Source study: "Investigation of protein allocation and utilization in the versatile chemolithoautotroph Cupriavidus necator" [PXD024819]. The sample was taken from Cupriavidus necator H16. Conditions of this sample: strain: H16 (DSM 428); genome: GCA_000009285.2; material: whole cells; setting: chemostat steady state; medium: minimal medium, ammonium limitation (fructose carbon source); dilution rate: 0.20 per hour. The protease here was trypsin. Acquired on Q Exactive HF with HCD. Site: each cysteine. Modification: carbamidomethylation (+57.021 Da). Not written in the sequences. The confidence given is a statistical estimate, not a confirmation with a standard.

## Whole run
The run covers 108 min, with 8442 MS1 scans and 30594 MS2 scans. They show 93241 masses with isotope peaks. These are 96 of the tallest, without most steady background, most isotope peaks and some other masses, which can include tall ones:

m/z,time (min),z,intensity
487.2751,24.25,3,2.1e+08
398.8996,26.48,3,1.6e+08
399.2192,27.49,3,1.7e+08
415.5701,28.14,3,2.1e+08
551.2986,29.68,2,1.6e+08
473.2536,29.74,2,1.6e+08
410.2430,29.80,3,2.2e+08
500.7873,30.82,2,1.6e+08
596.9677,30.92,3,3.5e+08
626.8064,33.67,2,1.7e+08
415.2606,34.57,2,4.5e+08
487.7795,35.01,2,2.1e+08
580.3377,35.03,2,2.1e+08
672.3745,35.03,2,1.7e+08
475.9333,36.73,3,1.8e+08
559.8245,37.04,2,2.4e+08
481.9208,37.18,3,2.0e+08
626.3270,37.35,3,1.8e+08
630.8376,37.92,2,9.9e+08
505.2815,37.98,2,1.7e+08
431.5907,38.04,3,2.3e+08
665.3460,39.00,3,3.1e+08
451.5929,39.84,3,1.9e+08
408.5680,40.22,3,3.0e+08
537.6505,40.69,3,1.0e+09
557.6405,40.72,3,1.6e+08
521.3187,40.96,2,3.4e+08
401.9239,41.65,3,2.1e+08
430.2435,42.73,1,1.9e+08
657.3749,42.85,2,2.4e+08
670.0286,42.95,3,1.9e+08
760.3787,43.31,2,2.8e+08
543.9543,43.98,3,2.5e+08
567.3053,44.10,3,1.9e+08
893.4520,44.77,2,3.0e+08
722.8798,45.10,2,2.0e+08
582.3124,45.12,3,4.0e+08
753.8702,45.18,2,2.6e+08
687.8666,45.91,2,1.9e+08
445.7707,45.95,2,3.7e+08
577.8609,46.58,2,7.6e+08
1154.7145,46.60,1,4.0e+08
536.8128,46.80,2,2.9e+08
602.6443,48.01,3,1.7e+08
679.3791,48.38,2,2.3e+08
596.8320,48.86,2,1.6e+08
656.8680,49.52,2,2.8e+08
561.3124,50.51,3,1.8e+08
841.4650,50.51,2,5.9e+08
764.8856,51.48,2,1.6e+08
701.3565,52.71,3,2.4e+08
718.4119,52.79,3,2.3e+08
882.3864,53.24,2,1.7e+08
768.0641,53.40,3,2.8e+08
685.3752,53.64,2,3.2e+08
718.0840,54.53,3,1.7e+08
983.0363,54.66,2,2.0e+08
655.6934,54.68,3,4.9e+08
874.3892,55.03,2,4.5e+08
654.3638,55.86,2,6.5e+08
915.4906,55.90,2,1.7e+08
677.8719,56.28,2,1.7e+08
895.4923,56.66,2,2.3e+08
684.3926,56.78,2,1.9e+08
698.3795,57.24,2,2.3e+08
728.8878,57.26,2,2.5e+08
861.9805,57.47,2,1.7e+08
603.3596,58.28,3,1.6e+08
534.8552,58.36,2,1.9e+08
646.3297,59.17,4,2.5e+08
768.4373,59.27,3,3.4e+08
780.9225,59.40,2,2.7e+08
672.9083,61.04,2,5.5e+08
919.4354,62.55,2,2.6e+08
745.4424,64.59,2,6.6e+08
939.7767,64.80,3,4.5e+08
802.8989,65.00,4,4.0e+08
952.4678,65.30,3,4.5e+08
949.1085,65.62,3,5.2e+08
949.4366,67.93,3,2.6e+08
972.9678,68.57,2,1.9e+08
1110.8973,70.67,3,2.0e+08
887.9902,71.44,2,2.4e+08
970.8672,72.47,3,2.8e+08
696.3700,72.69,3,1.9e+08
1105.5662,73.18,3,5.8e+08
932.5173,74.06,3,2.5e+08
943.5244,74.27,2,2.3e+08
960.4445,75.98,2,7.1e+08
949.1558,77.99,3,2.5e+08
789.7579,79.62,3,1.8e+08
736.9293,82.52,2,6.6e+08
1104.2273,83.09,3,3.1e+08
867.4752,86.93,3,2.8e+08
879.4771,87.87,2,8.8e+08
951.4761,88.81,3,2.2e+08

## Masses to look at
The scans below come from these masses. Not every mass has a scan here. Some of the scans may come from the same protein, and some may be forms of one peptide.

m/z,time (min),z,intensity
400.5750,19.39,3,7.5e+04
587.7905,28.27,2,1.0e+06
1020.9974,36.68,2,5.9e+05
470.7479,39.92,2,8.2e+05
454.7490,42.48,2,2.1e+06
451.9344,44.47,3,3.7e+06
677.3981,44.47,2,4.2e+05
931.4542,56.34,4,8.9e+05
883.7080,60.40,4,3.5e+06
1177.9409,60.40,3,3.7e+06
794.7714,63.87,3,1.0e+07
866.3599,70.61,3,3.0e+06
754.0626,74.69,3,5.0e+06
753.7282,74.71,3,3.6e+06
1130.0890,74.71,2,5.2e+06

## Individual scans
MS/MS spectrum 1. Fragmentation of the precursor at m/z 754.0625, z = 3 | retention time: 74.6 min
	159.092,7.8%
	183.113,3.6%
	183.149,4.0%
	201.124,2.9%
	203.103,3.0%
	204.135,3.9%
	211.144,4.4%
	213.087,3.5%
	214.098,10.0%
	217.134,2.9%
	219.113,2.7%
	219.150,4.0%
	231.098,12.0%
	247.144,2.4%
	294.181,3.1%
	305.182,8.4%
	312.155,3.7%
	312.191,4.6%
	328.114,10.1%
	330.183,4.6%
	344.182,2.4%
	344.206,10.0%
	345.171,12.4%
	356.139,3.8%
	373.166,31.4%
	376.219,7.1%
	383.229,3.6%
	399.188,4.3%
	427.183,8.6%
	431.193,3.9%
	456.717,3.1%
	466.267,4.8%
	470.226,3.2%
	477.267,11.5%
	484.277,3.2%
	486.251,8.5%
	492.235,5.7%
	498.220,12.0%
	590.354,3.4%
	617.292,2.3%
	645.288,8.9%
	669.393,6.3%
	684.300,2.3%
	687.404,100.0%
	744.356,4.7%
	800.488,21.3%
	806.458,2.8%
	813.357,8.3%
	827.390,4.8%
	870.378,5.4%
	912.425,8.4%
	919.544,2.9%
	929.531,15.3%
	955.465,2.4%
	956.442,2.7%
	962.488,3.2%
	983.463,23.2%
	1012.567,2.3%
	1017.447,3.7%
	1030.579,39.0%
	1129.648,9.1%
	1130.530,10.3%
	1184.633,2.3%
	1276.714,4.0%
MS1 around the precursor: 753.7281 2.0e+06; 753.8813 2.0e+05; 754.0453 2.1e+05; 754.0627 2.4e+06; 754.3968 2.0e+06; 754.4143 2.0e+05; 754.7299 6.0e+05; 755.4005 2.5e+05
Match: WWIPDDVAFVTEIPLTATGK at M+1
Est. probability: 99%
Source protein: Acyl-CoA synthetase (AMP-forming)/AMP-acid ligase II (H16_A1519, Q0KBH0)
Fragment ions: y2 +GK at 204.135; y3 +T at 305.182; y4 +A at 376.219; y5 +T at 477.267; y6 +L at 590.354; y7 +P at 687.404; y7^2+ at 344.206; y8 +I at 800.488; y9 +E at 929.531; y10 +T at 1030.579; y11 +V at 1129.648; y12 +F at 1276.714; b2 +WW at 373.166; b3 +I at 486.251; b6 +PDD at 813.357; b7 +V at 912.425; b8 +A at 983.463; b9 +F at 1130.530; y7-H2O at 669.393; y10-H2O at 1012.567; a2 at 345.171; a8 at 955.465; int(VT-H2O) at 183.113; int(IP-CO) at 183.149; int(VT) at 201.124; int(TE-CO) at 203.103; int(IP) at 211.144; int(PD) at 213.087; int(AF) at 219.113; int(FV-CO) at 219.150; int(TE) at 231.098; int(FV) at 247.144; int(PLT-H2O) at 294.181; int(PLT) at 312.191; int(PDD) at 328.114; int(TEI) at 344.182; int(PLTA) at 383.229; int(PDDV) at 427.183; int(PLTAT) at 484.277; int(PDDVA) at 498.220; int(PDDVAF) at 645.288; Imm-W at 159.092

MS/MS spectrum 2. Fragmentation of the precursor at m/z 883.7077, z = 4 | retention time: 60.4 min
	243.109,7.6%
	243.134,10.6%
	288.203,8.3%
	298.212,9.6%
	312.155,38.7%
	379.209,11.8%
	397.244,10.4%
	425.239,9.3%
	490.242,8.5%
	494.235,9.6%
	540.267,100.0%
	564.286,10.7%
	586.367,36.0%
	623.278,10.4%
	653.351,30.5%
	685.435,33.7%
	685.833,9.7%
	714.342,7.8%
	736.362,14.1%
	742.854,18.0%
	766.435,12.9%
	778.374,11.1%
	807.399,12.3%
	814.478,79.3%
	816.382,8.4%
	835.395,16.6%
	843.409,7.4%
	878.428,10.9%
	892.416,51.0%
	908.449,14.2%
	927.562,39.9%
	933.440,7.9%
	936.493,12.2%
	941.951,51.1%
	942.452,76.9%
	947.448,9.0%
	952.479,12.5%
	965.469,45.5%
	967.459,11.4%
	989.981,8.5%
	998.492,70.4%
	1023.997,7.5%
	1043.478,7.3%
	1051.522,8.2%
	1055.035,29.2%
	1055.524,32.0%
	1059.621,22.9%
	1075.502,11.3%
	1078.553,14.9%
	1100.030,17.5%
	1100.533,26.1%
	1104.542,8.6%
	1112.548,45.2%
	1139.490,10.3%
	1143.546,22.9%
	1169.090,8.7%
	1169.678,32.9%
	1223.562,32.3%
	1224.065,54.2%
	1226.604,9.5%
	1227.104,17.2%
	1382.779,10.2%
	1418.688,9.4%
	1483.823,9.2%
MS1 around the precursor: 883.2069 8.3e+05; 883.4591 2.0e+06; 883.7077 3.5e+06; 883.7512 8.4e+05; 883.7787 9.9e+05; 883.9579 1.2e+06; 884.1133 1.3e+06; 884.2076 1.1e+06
Match: IALEN[Deamidated]GQSYRDVATWNNLTNVNQIEVGQLLR at M+2
Est. probability: 80%
Source protein: LysM peptidoglycan-binding domain-containing protein (E6A55_12175, A0AAE6DGR4), if the peptide is right
Fragment ions: y2 +LR at 288.203; y5 +GQL at 586.367; y6 +V at 685.435; y7 +E at 814.478; y8 +I at 927.562; y12 at 1382.779; y13 +T at 1483.823; b3 +IAL at 298.212; b13 at 1418.688; b17^2+ at 967.459; b18^2+ +L at 1023.997

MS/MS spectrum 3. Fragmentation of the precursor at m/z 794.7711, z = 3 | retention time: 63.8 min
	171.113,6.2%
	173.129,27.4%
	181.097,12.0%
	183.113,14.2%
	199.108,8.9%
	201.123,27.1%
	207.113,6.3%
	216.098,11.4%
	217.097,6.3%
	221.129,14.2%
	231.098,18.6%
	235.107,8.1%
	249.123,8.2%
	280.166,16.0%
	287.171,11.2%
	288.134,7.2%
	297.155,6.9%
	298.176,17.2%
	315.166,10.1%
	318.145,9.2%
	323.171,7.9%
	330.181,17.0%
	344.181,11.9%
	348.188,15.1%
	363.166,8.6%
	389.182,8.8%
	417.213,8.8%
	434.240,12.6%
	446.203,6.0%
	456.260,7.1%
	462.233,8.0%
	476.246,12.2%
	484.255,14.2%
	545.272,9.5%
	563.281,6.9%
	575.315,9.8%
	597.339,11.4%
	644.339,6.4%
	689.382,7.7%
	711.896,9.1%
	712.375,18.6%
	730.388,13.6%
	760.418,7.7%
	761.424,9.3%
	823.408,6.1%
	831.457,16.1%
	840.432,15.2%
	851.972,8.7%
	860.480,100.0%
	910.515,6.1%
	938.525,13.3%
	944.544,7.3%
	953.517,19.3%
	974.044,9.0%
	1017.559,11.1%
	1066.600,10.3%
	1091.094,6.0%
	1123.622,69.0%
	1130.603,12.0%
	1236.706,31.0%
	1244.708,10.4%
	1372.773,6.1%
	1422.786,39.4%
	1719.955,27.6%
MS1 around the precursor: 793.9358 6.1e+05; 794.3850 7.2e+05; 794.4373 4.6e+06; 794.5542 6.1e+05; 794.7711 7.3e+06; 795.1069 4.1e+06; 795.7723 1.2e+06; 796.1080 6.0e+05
Match: VTFSAGVPTVWLGLLQHVQSNK at M+1
Est. probability: 50%
Other possibilities: VTFSAGVPTVWLGLIQHVQSNK at M+1 [50%]
I/L variants: identical fragment masses.
Source protein: Acyl-CoA synthetase (AMP-forming)/AMP-acid ligase II (H16_A1519, Q0KBH0)
Fragment ions, assuming the first: y4 at 476.246; y5 +V at 575.315; y6 +H at 712.375; y7 +Q at 840.432; y8 +L at 953.517; y9 +L at 1066.600; y10 +G at 1123.622; y11 +L at 1236.706; y12 +W at 1422.786; y12^2+ at 711.896; y13^2+ +V at 761.424; y15 +PT at 1719.955; y15^2+ at 860.480; y17^2+ +GV at 938.525; y18^2+ +A at 974.044; y20^2+ +FS at 1091.094; b2 +VT at 201.123; b3 +F at 348.188; b6 +SAG at 563.281; b19^2+ at 1017.559; y7-NH3 at 823.408; y15-NH3^2+ at 851.972; b2-H2O at 183.113; b3-H2O at 330.181; b4-H2O at 417.213; b6-H2O at 545.272; b7-H2O at 644.339; a2 at 173.129; int(LG) at 171.113; int(PT-H2O) at 181.097; int(PT) at 199.108; int(FS-CO) at 207.113; int(QS) at 216.098; int(FS-H2O) at 217.097; int(TF-CO) at 221.129; int(FS) at 235.107; int(TF) at 249.123; int(VPT-H2O) at 280.166; int(VQS-H2O) at 297.155; int(VPT) at 298.176; int(VQS) at 315.166; int(FSAG) at 363.166; int(VWLG) at 456.260; int(PTVW) at 484.255; int(PTVWL) at 597.339

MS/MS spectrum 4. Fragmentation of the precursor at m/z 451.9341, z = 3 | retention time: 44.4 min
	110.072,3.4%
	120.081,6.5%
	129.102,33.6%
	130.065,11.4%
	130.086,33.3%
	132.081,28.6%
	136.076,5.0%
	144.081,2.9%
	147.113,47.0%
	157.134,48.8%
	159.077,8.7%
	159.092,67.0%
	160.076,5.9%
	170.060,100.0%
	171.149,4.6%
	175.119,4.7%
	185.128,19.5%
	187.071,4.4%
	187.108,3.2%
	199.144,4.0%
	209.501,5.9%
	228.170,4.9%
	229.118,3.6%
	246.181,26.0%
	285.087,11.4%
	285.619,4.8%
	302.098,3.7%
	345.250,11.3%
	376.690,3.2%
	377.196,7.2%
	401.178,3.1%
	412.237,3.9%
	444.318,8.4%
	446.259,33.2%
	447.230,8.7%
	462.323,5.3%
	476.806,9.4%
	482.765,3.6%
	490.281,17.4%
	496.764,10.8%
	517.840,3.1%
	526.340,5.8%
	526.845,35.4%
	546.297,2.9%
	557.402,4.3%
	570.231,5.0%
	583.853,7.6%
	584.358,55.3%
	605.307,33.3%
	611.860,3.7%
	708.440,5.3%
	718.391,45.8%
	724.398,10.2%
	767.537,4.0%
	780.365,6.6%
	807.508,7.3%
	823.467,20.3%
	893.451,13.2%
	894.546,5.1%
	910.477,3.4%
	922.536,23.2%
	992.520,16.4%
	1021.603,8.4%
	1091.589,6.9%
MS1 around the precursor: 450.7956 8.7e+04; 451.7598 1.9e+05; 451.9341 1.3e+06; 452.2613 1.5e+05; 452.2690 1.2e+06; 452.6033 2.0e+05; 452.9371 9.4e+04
Match: WDERPLLVVVK
Est. probability: 99%
Source protein: Acyl-CoA synthetase (AMP-forming)/AMP-acid ligase II (H16_A1519, Q0KBH0)
Fragment ions: y1 +K at 147.113; y2 +V at 246.181; y3 +V at 345.250; y4 +V at 444.318; y5 +L at 557.402; y7 +PL at 767.537; y8^2+ +R at 462.323; y9^2+ +E at 526.845; y10^2+ +D at 584.358; b7 at 910.477; y1-H2O at 129.102; y1-NH3 at 130.086; y2-H2O at 228.170; y9-H2O^2+ at 517.840; b4-NH3 at 570.231; b4-NH3^2+ at 285.619; b6-NH3 at 780.365; b7-NH3 at 893.451; b7-NH3^2+ at 447.230; b8-NH3 at 992.520; b8-NH3^2+ at 496.764; b9-NH3 at 1091.589; b9-NH3^2+ at 546.297; parent-NH3^3+ at 446.259; int(VV-CO) at 171.149; int(VV) at 199.144; int(DER) at 401.178; Imm-W at 159.092
Probable co-eluting peptide: AIIDIMAR/2 at m/z 451.76, with y1 at 175.119; b2 at 185.128; y3 at 377.196; y4 at 490.281; y5 at 605.307; y6 at 718.391

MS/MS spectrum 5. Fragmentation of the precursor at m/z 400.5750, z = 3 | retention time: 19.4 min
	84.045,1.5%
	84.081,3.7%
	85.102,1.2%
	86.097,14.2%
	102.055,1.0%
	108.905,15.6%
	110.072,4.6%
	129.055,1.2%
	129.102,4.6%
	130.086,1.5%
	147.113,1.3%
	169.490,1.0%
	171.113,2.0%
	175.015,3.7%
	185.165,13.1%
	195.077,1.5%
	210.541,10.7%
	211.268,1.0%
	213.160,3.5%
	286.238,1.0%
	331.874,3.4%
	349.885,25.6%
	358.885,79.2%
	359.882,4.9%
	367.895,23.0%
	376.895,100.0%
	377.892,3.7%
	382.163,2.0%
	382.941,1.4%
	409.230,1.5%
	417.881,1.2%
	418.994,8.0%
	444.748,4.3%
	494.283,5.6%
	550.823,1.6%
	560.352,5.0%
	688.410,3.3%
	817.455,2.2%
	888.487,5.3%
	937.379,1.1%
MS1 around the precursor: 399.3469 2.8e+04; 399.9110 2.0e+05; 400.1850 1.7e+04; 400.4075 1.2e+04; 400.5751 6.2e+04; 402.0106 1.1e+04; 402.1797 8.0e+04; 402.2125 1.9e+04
Match: VLVAEQSAVRK
Est. probability: 99%
Source protein: LysM peptidoglycan-binding domain-containing protein (E6A55_12175, A0AAE6DGR4)
Fragment ions: y1 +K at 147.113; y5 at 560.352; y6 +Q at 688.410; y7 +E at 817.455; y7^2+ at 409.230; y8 +A at 888.487; y8^2+ at 444.748; y9^2+ +V at 494.283; y10^2+ +L at 550.823; b2 +VL at 213.160; y1-H2O at 129.102; y1-NH3 at 130.086; a2 at 185.165; Imm-E-H2O at 84.045; Imm-K-NH3 at 84.081; Imm-L/I at 86.097; Imm-E at 102.055

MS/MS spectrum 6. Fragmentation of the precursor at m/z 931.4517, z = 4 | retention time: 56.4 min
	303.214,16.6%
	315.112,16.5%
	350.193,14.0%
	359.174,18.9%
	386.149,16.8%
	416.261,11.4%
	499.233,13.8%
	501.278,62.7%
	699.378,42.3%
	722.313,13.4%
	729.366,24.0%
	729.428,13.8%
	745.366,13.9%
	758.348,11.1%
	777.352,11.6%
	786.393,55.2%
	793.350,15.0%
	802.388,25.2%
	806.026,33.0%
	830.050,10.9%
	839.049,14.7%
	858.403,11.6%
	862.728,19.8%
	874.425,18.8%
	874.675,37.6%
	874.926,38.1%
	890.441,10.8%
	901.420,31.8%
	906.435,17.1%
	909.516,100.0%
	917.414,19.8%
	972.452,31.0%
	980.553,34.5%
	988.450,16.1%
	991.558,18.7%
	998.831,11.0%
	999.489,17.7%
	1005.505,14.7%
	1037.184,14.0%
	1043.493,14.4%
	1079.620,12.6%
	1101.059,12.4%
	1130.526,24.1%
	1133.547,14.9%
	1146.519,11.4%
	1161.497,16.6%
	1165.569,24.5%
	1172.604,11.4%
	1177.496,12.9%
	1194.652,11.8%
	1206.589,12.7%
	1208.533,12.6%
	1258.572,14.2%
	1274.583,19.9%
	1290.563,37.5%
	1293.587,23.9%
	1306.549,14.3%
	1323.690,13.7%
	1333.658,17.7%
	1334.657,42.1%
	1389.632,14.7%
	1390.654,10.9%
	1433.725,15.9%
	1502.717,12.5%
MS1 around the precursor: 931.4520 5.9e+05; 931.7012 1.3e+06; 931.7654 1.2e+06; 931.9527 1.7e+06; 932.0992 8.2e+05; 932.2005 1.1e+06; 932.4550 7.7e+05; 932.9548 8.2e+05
Match: EVPGCALASDQAWHAADLAIDHAEDVAPLPADAVAR
Est. probability: 90%
Source protein: HAD-IIB family hydrolase (H16_A2331, Q0K994)
Fragment ions: y4 at 416.261; y7 +PAD at 699.378; y7^2+ at 350.193; y9 +PL at 909.516; y10 +A at 980.553; y11 +V at 1079.620; y12 +D at 1194.652; y13 +E at 1323.690; y22^2+ at 1101.059; y29^3+ at 999.489; y30^3+ +L at 1037.184; y34^3+ at 1165.569; y34^4+ at 874.425; int(PGC) at 315.112; int(PGCA) at 386.149; int(PGCAL) at 499.233; y34^4+ isotope at 874.675; y34^4+ 2nd isotope at 874.926

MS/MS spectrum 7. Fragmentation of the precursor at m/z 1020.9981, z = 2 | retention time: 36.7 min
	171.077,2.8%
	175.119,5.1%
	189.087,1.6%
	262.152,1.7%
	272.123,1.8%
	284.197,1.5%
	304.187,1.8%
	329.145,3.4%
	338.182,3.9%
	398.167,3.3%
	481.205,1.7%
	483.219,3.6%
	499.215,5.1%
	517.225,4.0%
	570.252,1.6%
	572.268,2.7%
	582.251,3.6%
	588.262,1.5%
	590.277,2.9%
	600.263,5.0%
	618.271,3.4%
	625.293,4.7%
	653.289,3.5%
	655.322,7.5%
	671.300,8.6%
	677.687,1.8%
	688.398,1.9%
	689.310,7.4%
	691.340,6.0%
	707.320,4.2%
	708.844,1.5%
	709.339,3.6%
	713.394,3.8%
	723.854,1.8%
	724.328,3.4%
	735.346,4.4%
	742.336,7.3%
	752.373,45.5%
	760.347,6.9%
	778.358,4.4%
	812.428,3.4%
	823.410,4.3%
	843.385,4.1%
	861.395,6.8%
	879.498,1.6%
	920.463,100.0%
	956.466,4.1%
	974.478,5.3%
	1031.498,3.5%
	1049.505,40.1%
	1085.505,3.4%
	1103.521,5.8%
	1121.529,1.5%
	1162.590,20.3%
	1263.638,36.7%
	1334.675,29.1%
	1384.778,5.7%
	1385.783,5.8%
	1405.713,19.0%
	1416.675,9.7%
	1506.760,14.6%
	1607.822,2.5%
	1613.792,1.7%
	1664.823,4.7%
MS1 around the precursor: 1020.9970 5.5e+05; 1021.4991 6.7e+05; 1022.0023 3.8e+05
Match: TSTSGTTAATLEPAPPGYYR
Est. probability: 99%
Source protein: LysM peptidoglycan-binding domain-containing protein (E6A55_12175, A0AAE6DGR4)
Fragment ions: y1 +R at 175.119; y2 +Y at 338.182; y5 +PGY at 655.322; y6 +P at 752.373; y7 +A at 823.410; y8 +P at 920.463; y9 +E at 1049.505; y10 +L at 1162.590; y11 +T at 1263.638; y12 +A at 1334.675; y13 +A at 1405.713; y14 +T at 1506.760; y16 +GT at 1664.823; b2 +TS at 189.087; b8 at 707.320; b9 +A at 778.358; b12 +TLE at 1121.529; y6-NH3 at 735.346; y9-H2O at 1031.498; b2-H2O at 171.077; b3-H2O at 272.123; b6-H2O at 517.225; b7-H2O at 618.271; b8-H2O at 689.310; b9-H2O at 760.347; b10-H2O at 861.395; b11-H2O at 974.478; b12-H2O at 1103.521; int(PGYY) at 481.205

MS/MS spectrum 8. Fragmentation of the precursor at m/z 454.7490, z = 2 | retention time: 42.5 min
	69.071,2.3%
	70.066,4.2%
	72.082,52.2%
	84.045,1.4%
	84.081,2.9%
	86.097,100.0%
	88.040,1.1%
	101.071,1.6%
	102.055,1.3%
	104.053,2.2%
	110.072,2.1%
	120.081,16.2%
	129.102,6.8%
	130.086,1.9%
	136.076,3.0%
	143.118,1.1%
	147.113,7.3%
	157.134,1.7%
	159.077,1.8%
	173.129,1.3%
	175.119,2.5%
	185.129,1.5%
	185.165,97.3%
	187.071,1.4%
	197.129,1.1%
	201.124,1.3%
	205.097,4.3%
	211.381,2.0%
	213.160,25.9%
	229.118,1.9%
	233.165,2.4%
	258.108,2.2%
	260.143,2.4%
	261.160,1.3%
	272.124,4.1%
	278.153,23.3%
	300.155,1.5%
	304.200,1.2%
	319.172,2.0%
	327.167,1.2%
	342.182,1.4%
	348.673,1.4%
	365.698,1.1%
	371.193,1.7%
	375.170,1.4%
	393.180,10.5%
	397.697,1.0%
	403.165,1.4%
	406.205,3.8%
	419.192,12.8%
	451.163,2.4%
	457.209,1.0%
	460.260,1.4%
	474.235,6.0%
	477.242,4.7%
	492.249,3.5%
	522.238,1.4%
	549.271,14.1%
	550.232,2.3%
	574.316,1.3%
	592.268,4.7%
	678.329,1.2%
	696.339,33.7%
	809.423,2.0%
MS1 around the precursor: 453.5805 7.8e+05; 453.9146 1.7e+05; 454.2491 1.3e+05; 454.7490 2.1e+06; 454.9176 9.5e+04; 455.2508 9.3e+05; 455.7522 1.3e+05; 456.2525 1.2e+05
Match: VIFGVDMK
Est. probability: 99%
Source protein: Acyl-CoA synthetase (AMP-forming)/AMP-acid ligase II (H16_A1519, Q0KBH0)
Fragment ions: y1 +K at 147.113; y2 +M at 278.153; y3 +D at 393.180; y4 +V at 492.249; y5 +G at 549.271; y6 +F at 696.339; y6^2+ at 348.673; y7 +I at 809.423; b2 +VI at 213.160; y1-H2O at 129.102; y1-NH3 at 130.086; y2-H2O at 260.143; y3-H2O at 375.170; y4-H2O at 474.235; y6-H2O at 678.329; a2 at 185.165; int(FG) at 205.097; int(IF-CO) at 233.165; int(IF) at 261.160; int(GVD) at 272.124; int(GVDM) at 403.165; int(FGVD) at 419.192; Imm-V at 72.082; Imm-K-NH3 at 84.081; Imm-L/I at 86.097; Imm-D at 88.040; Imm-M at 104.053; Imm-F at 120.081

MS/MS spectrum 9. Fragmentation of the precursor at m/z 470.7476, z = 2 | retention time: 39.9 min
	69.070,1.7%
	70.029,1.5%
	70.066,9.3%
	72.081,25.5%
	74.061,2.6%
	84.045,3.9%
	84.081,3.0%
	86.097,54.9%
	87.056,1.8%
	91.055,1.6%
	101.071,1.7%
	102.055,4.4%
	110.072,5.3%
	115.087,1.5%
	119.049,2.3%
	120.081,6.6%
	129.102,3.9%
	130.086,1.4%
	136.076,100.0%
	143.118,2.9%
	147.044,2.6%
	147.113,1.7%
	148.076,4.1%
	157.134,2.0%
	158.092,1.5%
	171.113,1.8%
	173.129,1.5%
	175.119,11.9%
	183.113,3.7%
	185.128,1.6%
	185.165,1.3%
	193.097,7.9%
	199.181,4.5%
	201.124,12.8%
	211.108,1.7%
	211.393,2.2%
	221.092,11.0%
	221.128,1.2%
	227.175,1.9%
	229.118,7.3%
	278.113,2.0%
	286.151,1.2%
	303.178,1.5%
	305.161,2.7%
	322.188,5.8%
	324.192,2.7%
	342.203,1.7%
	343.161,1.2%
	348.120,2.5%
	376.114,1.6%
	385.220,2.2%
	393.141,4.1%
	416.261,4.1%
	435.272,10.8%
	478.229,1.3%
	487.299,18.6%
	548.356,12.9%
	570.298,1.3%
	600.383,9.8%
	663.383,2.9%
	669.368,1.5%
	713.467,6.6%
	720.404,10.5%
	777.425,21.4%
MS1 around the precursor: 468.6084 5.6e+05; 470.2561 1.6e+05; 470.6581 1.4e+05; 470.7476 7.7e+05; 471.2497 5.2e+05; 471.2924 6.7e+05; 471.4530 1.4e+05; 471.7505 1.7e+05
Match: YGGDIIFR
Est. probability: 99%
Source protein: Thioesterase (H16_A3190, Q0K6V6)
Fragment ions: y1 +R at 175.119; y2 +F at 322.188; y3 +I at 435.272; y4 +I at 548.356; y5 +D at 663.383; y6 +G at 720.404; y7 +G at 777.425; b2 +YG at 221.092; b3 +G at 278.113; b4 +D at 393.141; y1-NH3 at 158.092; y2-NH3 at 305.161; a2 at 193.097; int(II-CO) at 199.181; int(II) at 227.175; int(GGDI) at 343.161; Imm-L/I at 86.097; Imm-F at 120.081; Imm-Y at 136.076
Probable co-eluting peptide: EVLIALQR/2 at m/z 471.29, with b2 at 229.118; y2 at 303.178; b3 at 342.203; y3 at 416.261; y4 at 487.299; y5 at 600.383; y6 at 713.467

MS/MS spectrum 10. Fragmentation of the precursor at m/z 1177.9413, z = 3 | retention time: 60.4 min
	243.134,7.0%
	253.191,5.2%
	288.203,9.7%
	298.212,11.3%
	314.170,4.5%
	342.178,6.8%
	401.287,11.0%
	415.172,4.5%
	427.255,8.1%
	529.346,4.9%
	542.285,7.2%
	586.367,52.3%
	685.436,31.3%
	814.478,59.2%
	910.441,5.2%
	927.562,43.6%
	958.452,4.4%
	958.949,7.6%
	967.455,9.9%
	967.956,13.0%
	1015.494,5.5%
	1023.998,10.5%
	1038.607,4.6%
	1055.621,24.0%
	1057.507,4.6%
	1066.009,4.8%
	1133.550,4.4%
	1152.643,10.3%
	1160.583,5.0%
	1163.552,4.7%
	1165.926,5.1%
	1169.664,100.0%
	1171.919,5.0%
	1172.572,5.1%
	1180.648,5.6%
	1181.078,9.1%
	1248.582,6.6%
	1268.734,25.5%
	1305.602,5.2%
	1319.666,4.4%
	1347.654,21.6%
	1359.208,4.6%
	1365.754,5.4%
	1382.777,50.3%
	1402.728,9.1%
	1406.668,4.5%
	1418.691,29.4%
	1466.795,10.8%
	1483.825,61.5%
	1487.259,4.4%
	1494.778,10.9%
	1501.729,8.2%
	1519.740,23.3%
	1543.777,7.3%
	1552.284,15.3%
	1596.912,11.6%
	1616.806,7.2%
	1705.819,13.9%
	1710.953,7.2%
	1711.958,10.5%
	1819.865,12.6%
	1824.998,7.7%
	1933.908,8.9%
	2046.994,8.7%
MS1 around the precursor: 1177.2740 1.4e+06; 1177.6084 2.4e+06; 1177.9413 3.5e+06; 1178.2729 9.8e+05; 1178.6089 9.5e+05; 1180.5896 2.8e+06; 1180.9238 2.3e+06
Match: IALEN[Deamidated]GQSYRDVATWNNLTNVNQIEVGQLLR at M+2
Est. probability: 90%
Source protein: LysM peptidoglycan-binding domain-containing protein (E6A55_12175, A0AAE6DGR4)
Fragment ions: y2 +LR at 288.203; y3 +L at 401.287; y4 +Q at 529.346; y5 +G at 586.367; y6 +V at 685.436; y7 +E at 814.478; y8 +I at 927.562; y9 +Q at 1055.621; y10 +N at 1169.664; y11 +V at 1268.734; y12 +N at 1382.777; y13 +T at 1483.825; y14 +L at 1596.912; y15 +N at 1710.953; y16 +N at 1824.998; y26^2+ at 1494.778; y27^2+ +N[Deamidated] at 1552.284; y28^2+ +E at 1616.806; b3 +IAL at 298.212; b4 +E at 427.255; b5 +N[Deamidated] at 542.285; b10 at 1133.550; b11 +D at 1248.582; b12 +V at 1347.654; b13 +A at 1418.691; b14 +T at 1519.740; b15 +W at 1705.819; b16 +N at 1819.865; b16^2+ at 910.441; b17 +N at 1933.908; b17^2+ at 967.455; b18 +L at 2046.994; b18^2+ at 1023.998; b21^2+ +TNV at 1181.078; y10-NH3 at 1152.643; y12-NH3 at 1365.754; y13-NH3 at 1466.795; y27-NH3^2+ at 1543.777; b14-H2O at 1501.729; b17-H2O^2+ at 958.452; b17-NH3^2+ at 958.949; b18-NH3^2+ at 1015.494; b19-NH3^2+ at 1066.009; b21-NH3^2+ at 1172.572; a12 at 1319.666; int(LE) at 243.134; int(ALE) at 314.170; int(NNL) at 342.178; int(WNN) at 415.172; b17^2+ isotope at 967.956; y15 isotope at 1711.958

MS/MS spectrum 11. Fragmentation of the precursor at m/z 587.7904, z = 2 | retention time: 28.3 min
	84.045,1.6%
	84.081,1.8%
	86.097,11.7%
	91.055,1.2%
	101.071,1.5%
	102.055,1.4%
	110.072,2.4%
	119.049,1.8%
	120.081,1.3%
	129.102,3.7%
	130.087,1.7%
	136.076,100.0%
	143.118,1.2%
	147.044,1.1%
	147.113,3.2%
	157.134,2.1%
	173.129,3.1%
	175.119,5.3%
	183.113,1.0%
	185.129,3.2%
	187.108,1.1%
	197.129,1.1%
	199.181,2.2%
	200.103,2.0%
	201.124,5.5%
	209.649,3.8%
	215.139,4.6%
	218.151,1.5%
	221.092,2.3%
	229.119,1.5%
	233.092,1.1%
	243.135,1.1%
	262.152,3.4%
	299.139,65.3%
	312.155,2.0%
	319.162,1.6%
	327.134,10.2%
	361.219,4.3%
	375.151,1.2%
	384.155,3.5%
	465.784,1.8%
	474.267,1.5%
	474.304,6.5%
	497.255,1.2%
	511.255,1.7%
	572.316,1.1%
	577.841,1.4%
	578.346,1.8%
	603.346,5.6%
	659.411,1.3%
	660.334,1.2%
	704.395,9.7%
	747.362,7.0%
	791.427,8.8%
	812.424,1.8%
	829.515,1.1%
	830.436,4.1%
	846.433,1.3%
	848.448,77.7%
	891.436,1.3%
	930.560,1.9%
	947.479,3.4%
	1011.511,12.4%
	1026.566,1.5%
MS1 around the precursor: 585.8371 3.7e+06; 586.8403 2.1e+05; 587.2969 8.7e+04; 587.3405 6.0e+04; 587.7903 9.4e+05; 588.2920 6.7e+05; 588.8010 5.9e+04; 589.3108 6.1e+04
Match: YYGSTEIVSR
Est. probability: 99%
Source protein: Acyl-CoA synthetase (AMP-forming)/AMP-acid ligase II (H16_A1519, Q0KBH0)
Fragment ions: y1 +R at 175.119; y2 +S at 262.152; y3 +V at 361.219; y4 +I at 474.304; y5 +E at 603.346; y6 +T at 704.395; y7 +S at 791.427; y8 +G at 848.448; y9 +Y at 1011.511; b2 +YY at 327.134; b3 +G at 384.155; y8-H2O at 830.436; y9-H2O^2+ at 497.255; a2 at 299.139; int(VS) at 187.108; int(EI-CO) at 215.139; int(YG) at 221.092; int(EI) at 243.135; int(GSTE) at 375.151; Imm-E-H2O at 84.045; Imm-L/I at 86.097; Imm-E at 102.055; Imm-Y at 136.076
Probable co-eluting peptide: EVTVSADEGIR/2 at m/z 588.30, with b2 at 229.119; y4 at 474.267; y6 at 660.334; y7 at 747.362; y8 at 846.433; y9 at 947.479

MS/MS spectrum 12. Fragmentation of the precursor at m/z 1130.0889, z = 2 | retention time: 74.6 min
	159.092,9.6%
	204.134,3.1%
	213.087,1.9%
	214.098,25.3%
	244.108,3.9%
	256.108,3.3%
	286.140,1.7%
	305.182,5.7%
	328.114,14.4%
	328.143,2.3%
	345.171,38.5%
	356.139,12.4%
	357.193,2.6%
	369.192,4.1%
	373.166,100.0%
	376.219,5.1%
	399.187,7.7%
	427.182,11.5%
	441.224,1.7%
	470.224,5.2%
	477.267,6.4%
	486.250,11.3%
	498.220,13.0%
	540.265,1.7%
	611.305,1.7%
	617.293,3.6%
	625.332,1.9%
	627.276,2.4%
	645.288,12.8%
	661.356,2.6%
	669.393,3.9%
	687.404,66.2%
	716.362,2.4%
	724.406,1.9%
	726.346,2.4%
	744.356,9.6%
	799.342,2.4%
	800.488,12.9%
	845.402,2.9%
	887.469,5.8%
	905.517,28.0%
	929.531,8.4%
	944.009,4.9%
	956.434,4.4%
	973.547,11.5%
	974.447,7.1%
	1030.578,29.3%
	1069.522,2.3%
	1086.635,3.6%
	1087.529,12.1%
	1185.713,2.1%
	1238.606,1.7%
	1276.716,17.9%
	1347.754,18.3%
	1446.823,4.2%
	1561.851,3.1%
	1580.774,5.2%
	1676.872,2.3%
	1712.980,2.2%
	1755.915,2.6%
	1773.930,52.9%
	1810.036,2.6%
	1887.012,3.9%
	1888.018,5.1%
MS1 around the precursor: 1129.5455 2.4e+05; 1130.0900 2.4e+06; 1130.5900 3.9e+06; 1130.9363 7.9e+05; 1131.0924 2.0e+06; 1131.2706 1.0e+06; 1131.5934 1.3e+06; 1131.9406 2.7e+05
Match: WWIPDDVAFVTEIPLTATGK
Est. probability: 99%
Source protein: Acyl-CoA synthetase (AMP-forming)/AMP-acid ligase II (H16_A1519, Q0KBH0)
Fragment ions: y2 +GK at 204.134; y3 +T at 305.182; y4 +A at 376.219; y5 +T at 477.267; y7 +PL at 687.404; y8 +I at 800.488; y9 +E at 929.531; y10 +T at 1030.578; y12 +FV at 1276.716; y13 +A at 1347.754; y14 +V at 1446.823; y15 +D at 1561.851; y16 +D at 1676.872; y17 +P at 1773.930; y17^2+ at 887.469; y18 +I at 1887.012; y18^2+ at 944.009; b2 +WW at 373.166; b3 +I at 486.250; y7-H2O at 669.393; y17-H2O at 1755.915; a2 at 345.171; int(PD) at 213.087; int(DVA) at 286.140; int(PDD) at 328.114; int(PDDV) at 427.182; int(PDDVA) at 498.220; int(PDDVAF) at 645.288; Imm-W at 159.092; y18 isotope at 1888.018

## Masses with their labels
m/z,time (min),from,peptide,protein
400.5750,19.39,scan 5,VLVAEQSAVRK,LysM peptidoglycan-binding domain-containing protein (A0AAE6DGR4)
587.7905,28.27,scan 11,YYGSTEIVSR,Acyl-CoA synthetase (AMP-forming)/AMP-acid ligase II (Q0KBH0)
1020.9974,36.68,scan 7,TSTSGTTAATLEPAPPGYYR,LysM peptidoglycan-binding domain-containing protein (A0AAE6DGR4)
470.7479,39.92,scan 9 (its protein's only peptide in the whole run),YGGDIIFR,Thioesterase (Q0K6V6) (rests on one peptide)
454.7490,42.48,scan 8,VIFGVDMK,Acyl-CoA synthetase (AMP-forming)/AMP-acid ligase II (Q0KBH0)
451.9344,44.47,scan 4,WDERPLLVVVK,Acyl-CoA synthetase (AMP-forming)/AMP-acid ligase II (Q0KBH0)
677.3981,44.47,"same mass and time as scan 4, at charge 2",WDERPLLVVVK,Acyl-CoA synthetase (AMP-forming)/AMP-acid ligase II (Q0KBH0)
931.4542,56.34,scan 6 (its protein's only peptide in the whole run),EVPGCALASDQAWHAADLAIDHAEDVAPLPADAVAR,HAD-IIB family hydrolase (Q0K994) (rests on one peptide)
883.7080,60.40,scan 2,IALEN[Deamidated]GQSYRDVATWNNLTNVNQIEVGQLLR at M+2 (uncertain),"LysM peptidoglycan-binding domain-containing protein (A0AAE6DGR4), if the peptide is right"
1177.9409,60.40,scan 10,IALEN[Deamidated]GQSYRDVATWNNLTNVNQIEVGQLLR at M+2,LysM peptidoglycan-binding domain-containing protein (A0AAE6DGR4)
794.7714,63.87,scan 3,VTFSAGVPTVWLGLLQHVQSNK at M+1 (I or L uncertain),Acyl-CoA synthetase (AMP-forming)/AMP-acid ligase II (Q0KBH0)
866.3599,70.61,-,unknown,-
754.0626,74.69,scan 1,WWIPDDVAFVTEIPLTATGK at M+1,Acyl-CoA synthetase (AMP-forming)/AMP-acid ligase II (Q0KBH0)
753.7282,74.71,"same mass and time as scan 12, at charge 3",WWIPDDVAFVTEIPLTATGK,Acyl-CoA synthetase (AMP-forming)/AMP-acid ligase II (Q0KBH0)
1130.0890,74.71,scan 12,WWIPDDVAFVTEIPLTATGK,Acyl-CoA synthetase (AMP-forming)/AMP-acid ligase II (Q0KBH0)

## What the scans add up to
- Scans 1, 3, 4, 8, 11 and 12: 5 peptides of Acyl-CoA synthetase (AMP-forming)/AMP-acid ligase II (H16_A1519, Q0KBH0). These scans cover residues 24-33, 271-292, 363-370, 472-482 and 504-523 of its 541 residues.
- Scans 5, 7 and 10: 3 peptides of LysM peptidoglycan-binding domain-containing protein (E6A55_12175, A0AAE6DGR4). These scans cover residues 42-61, 71-101 and 239-249 of its 286 residues. Scan 2 may belong here too.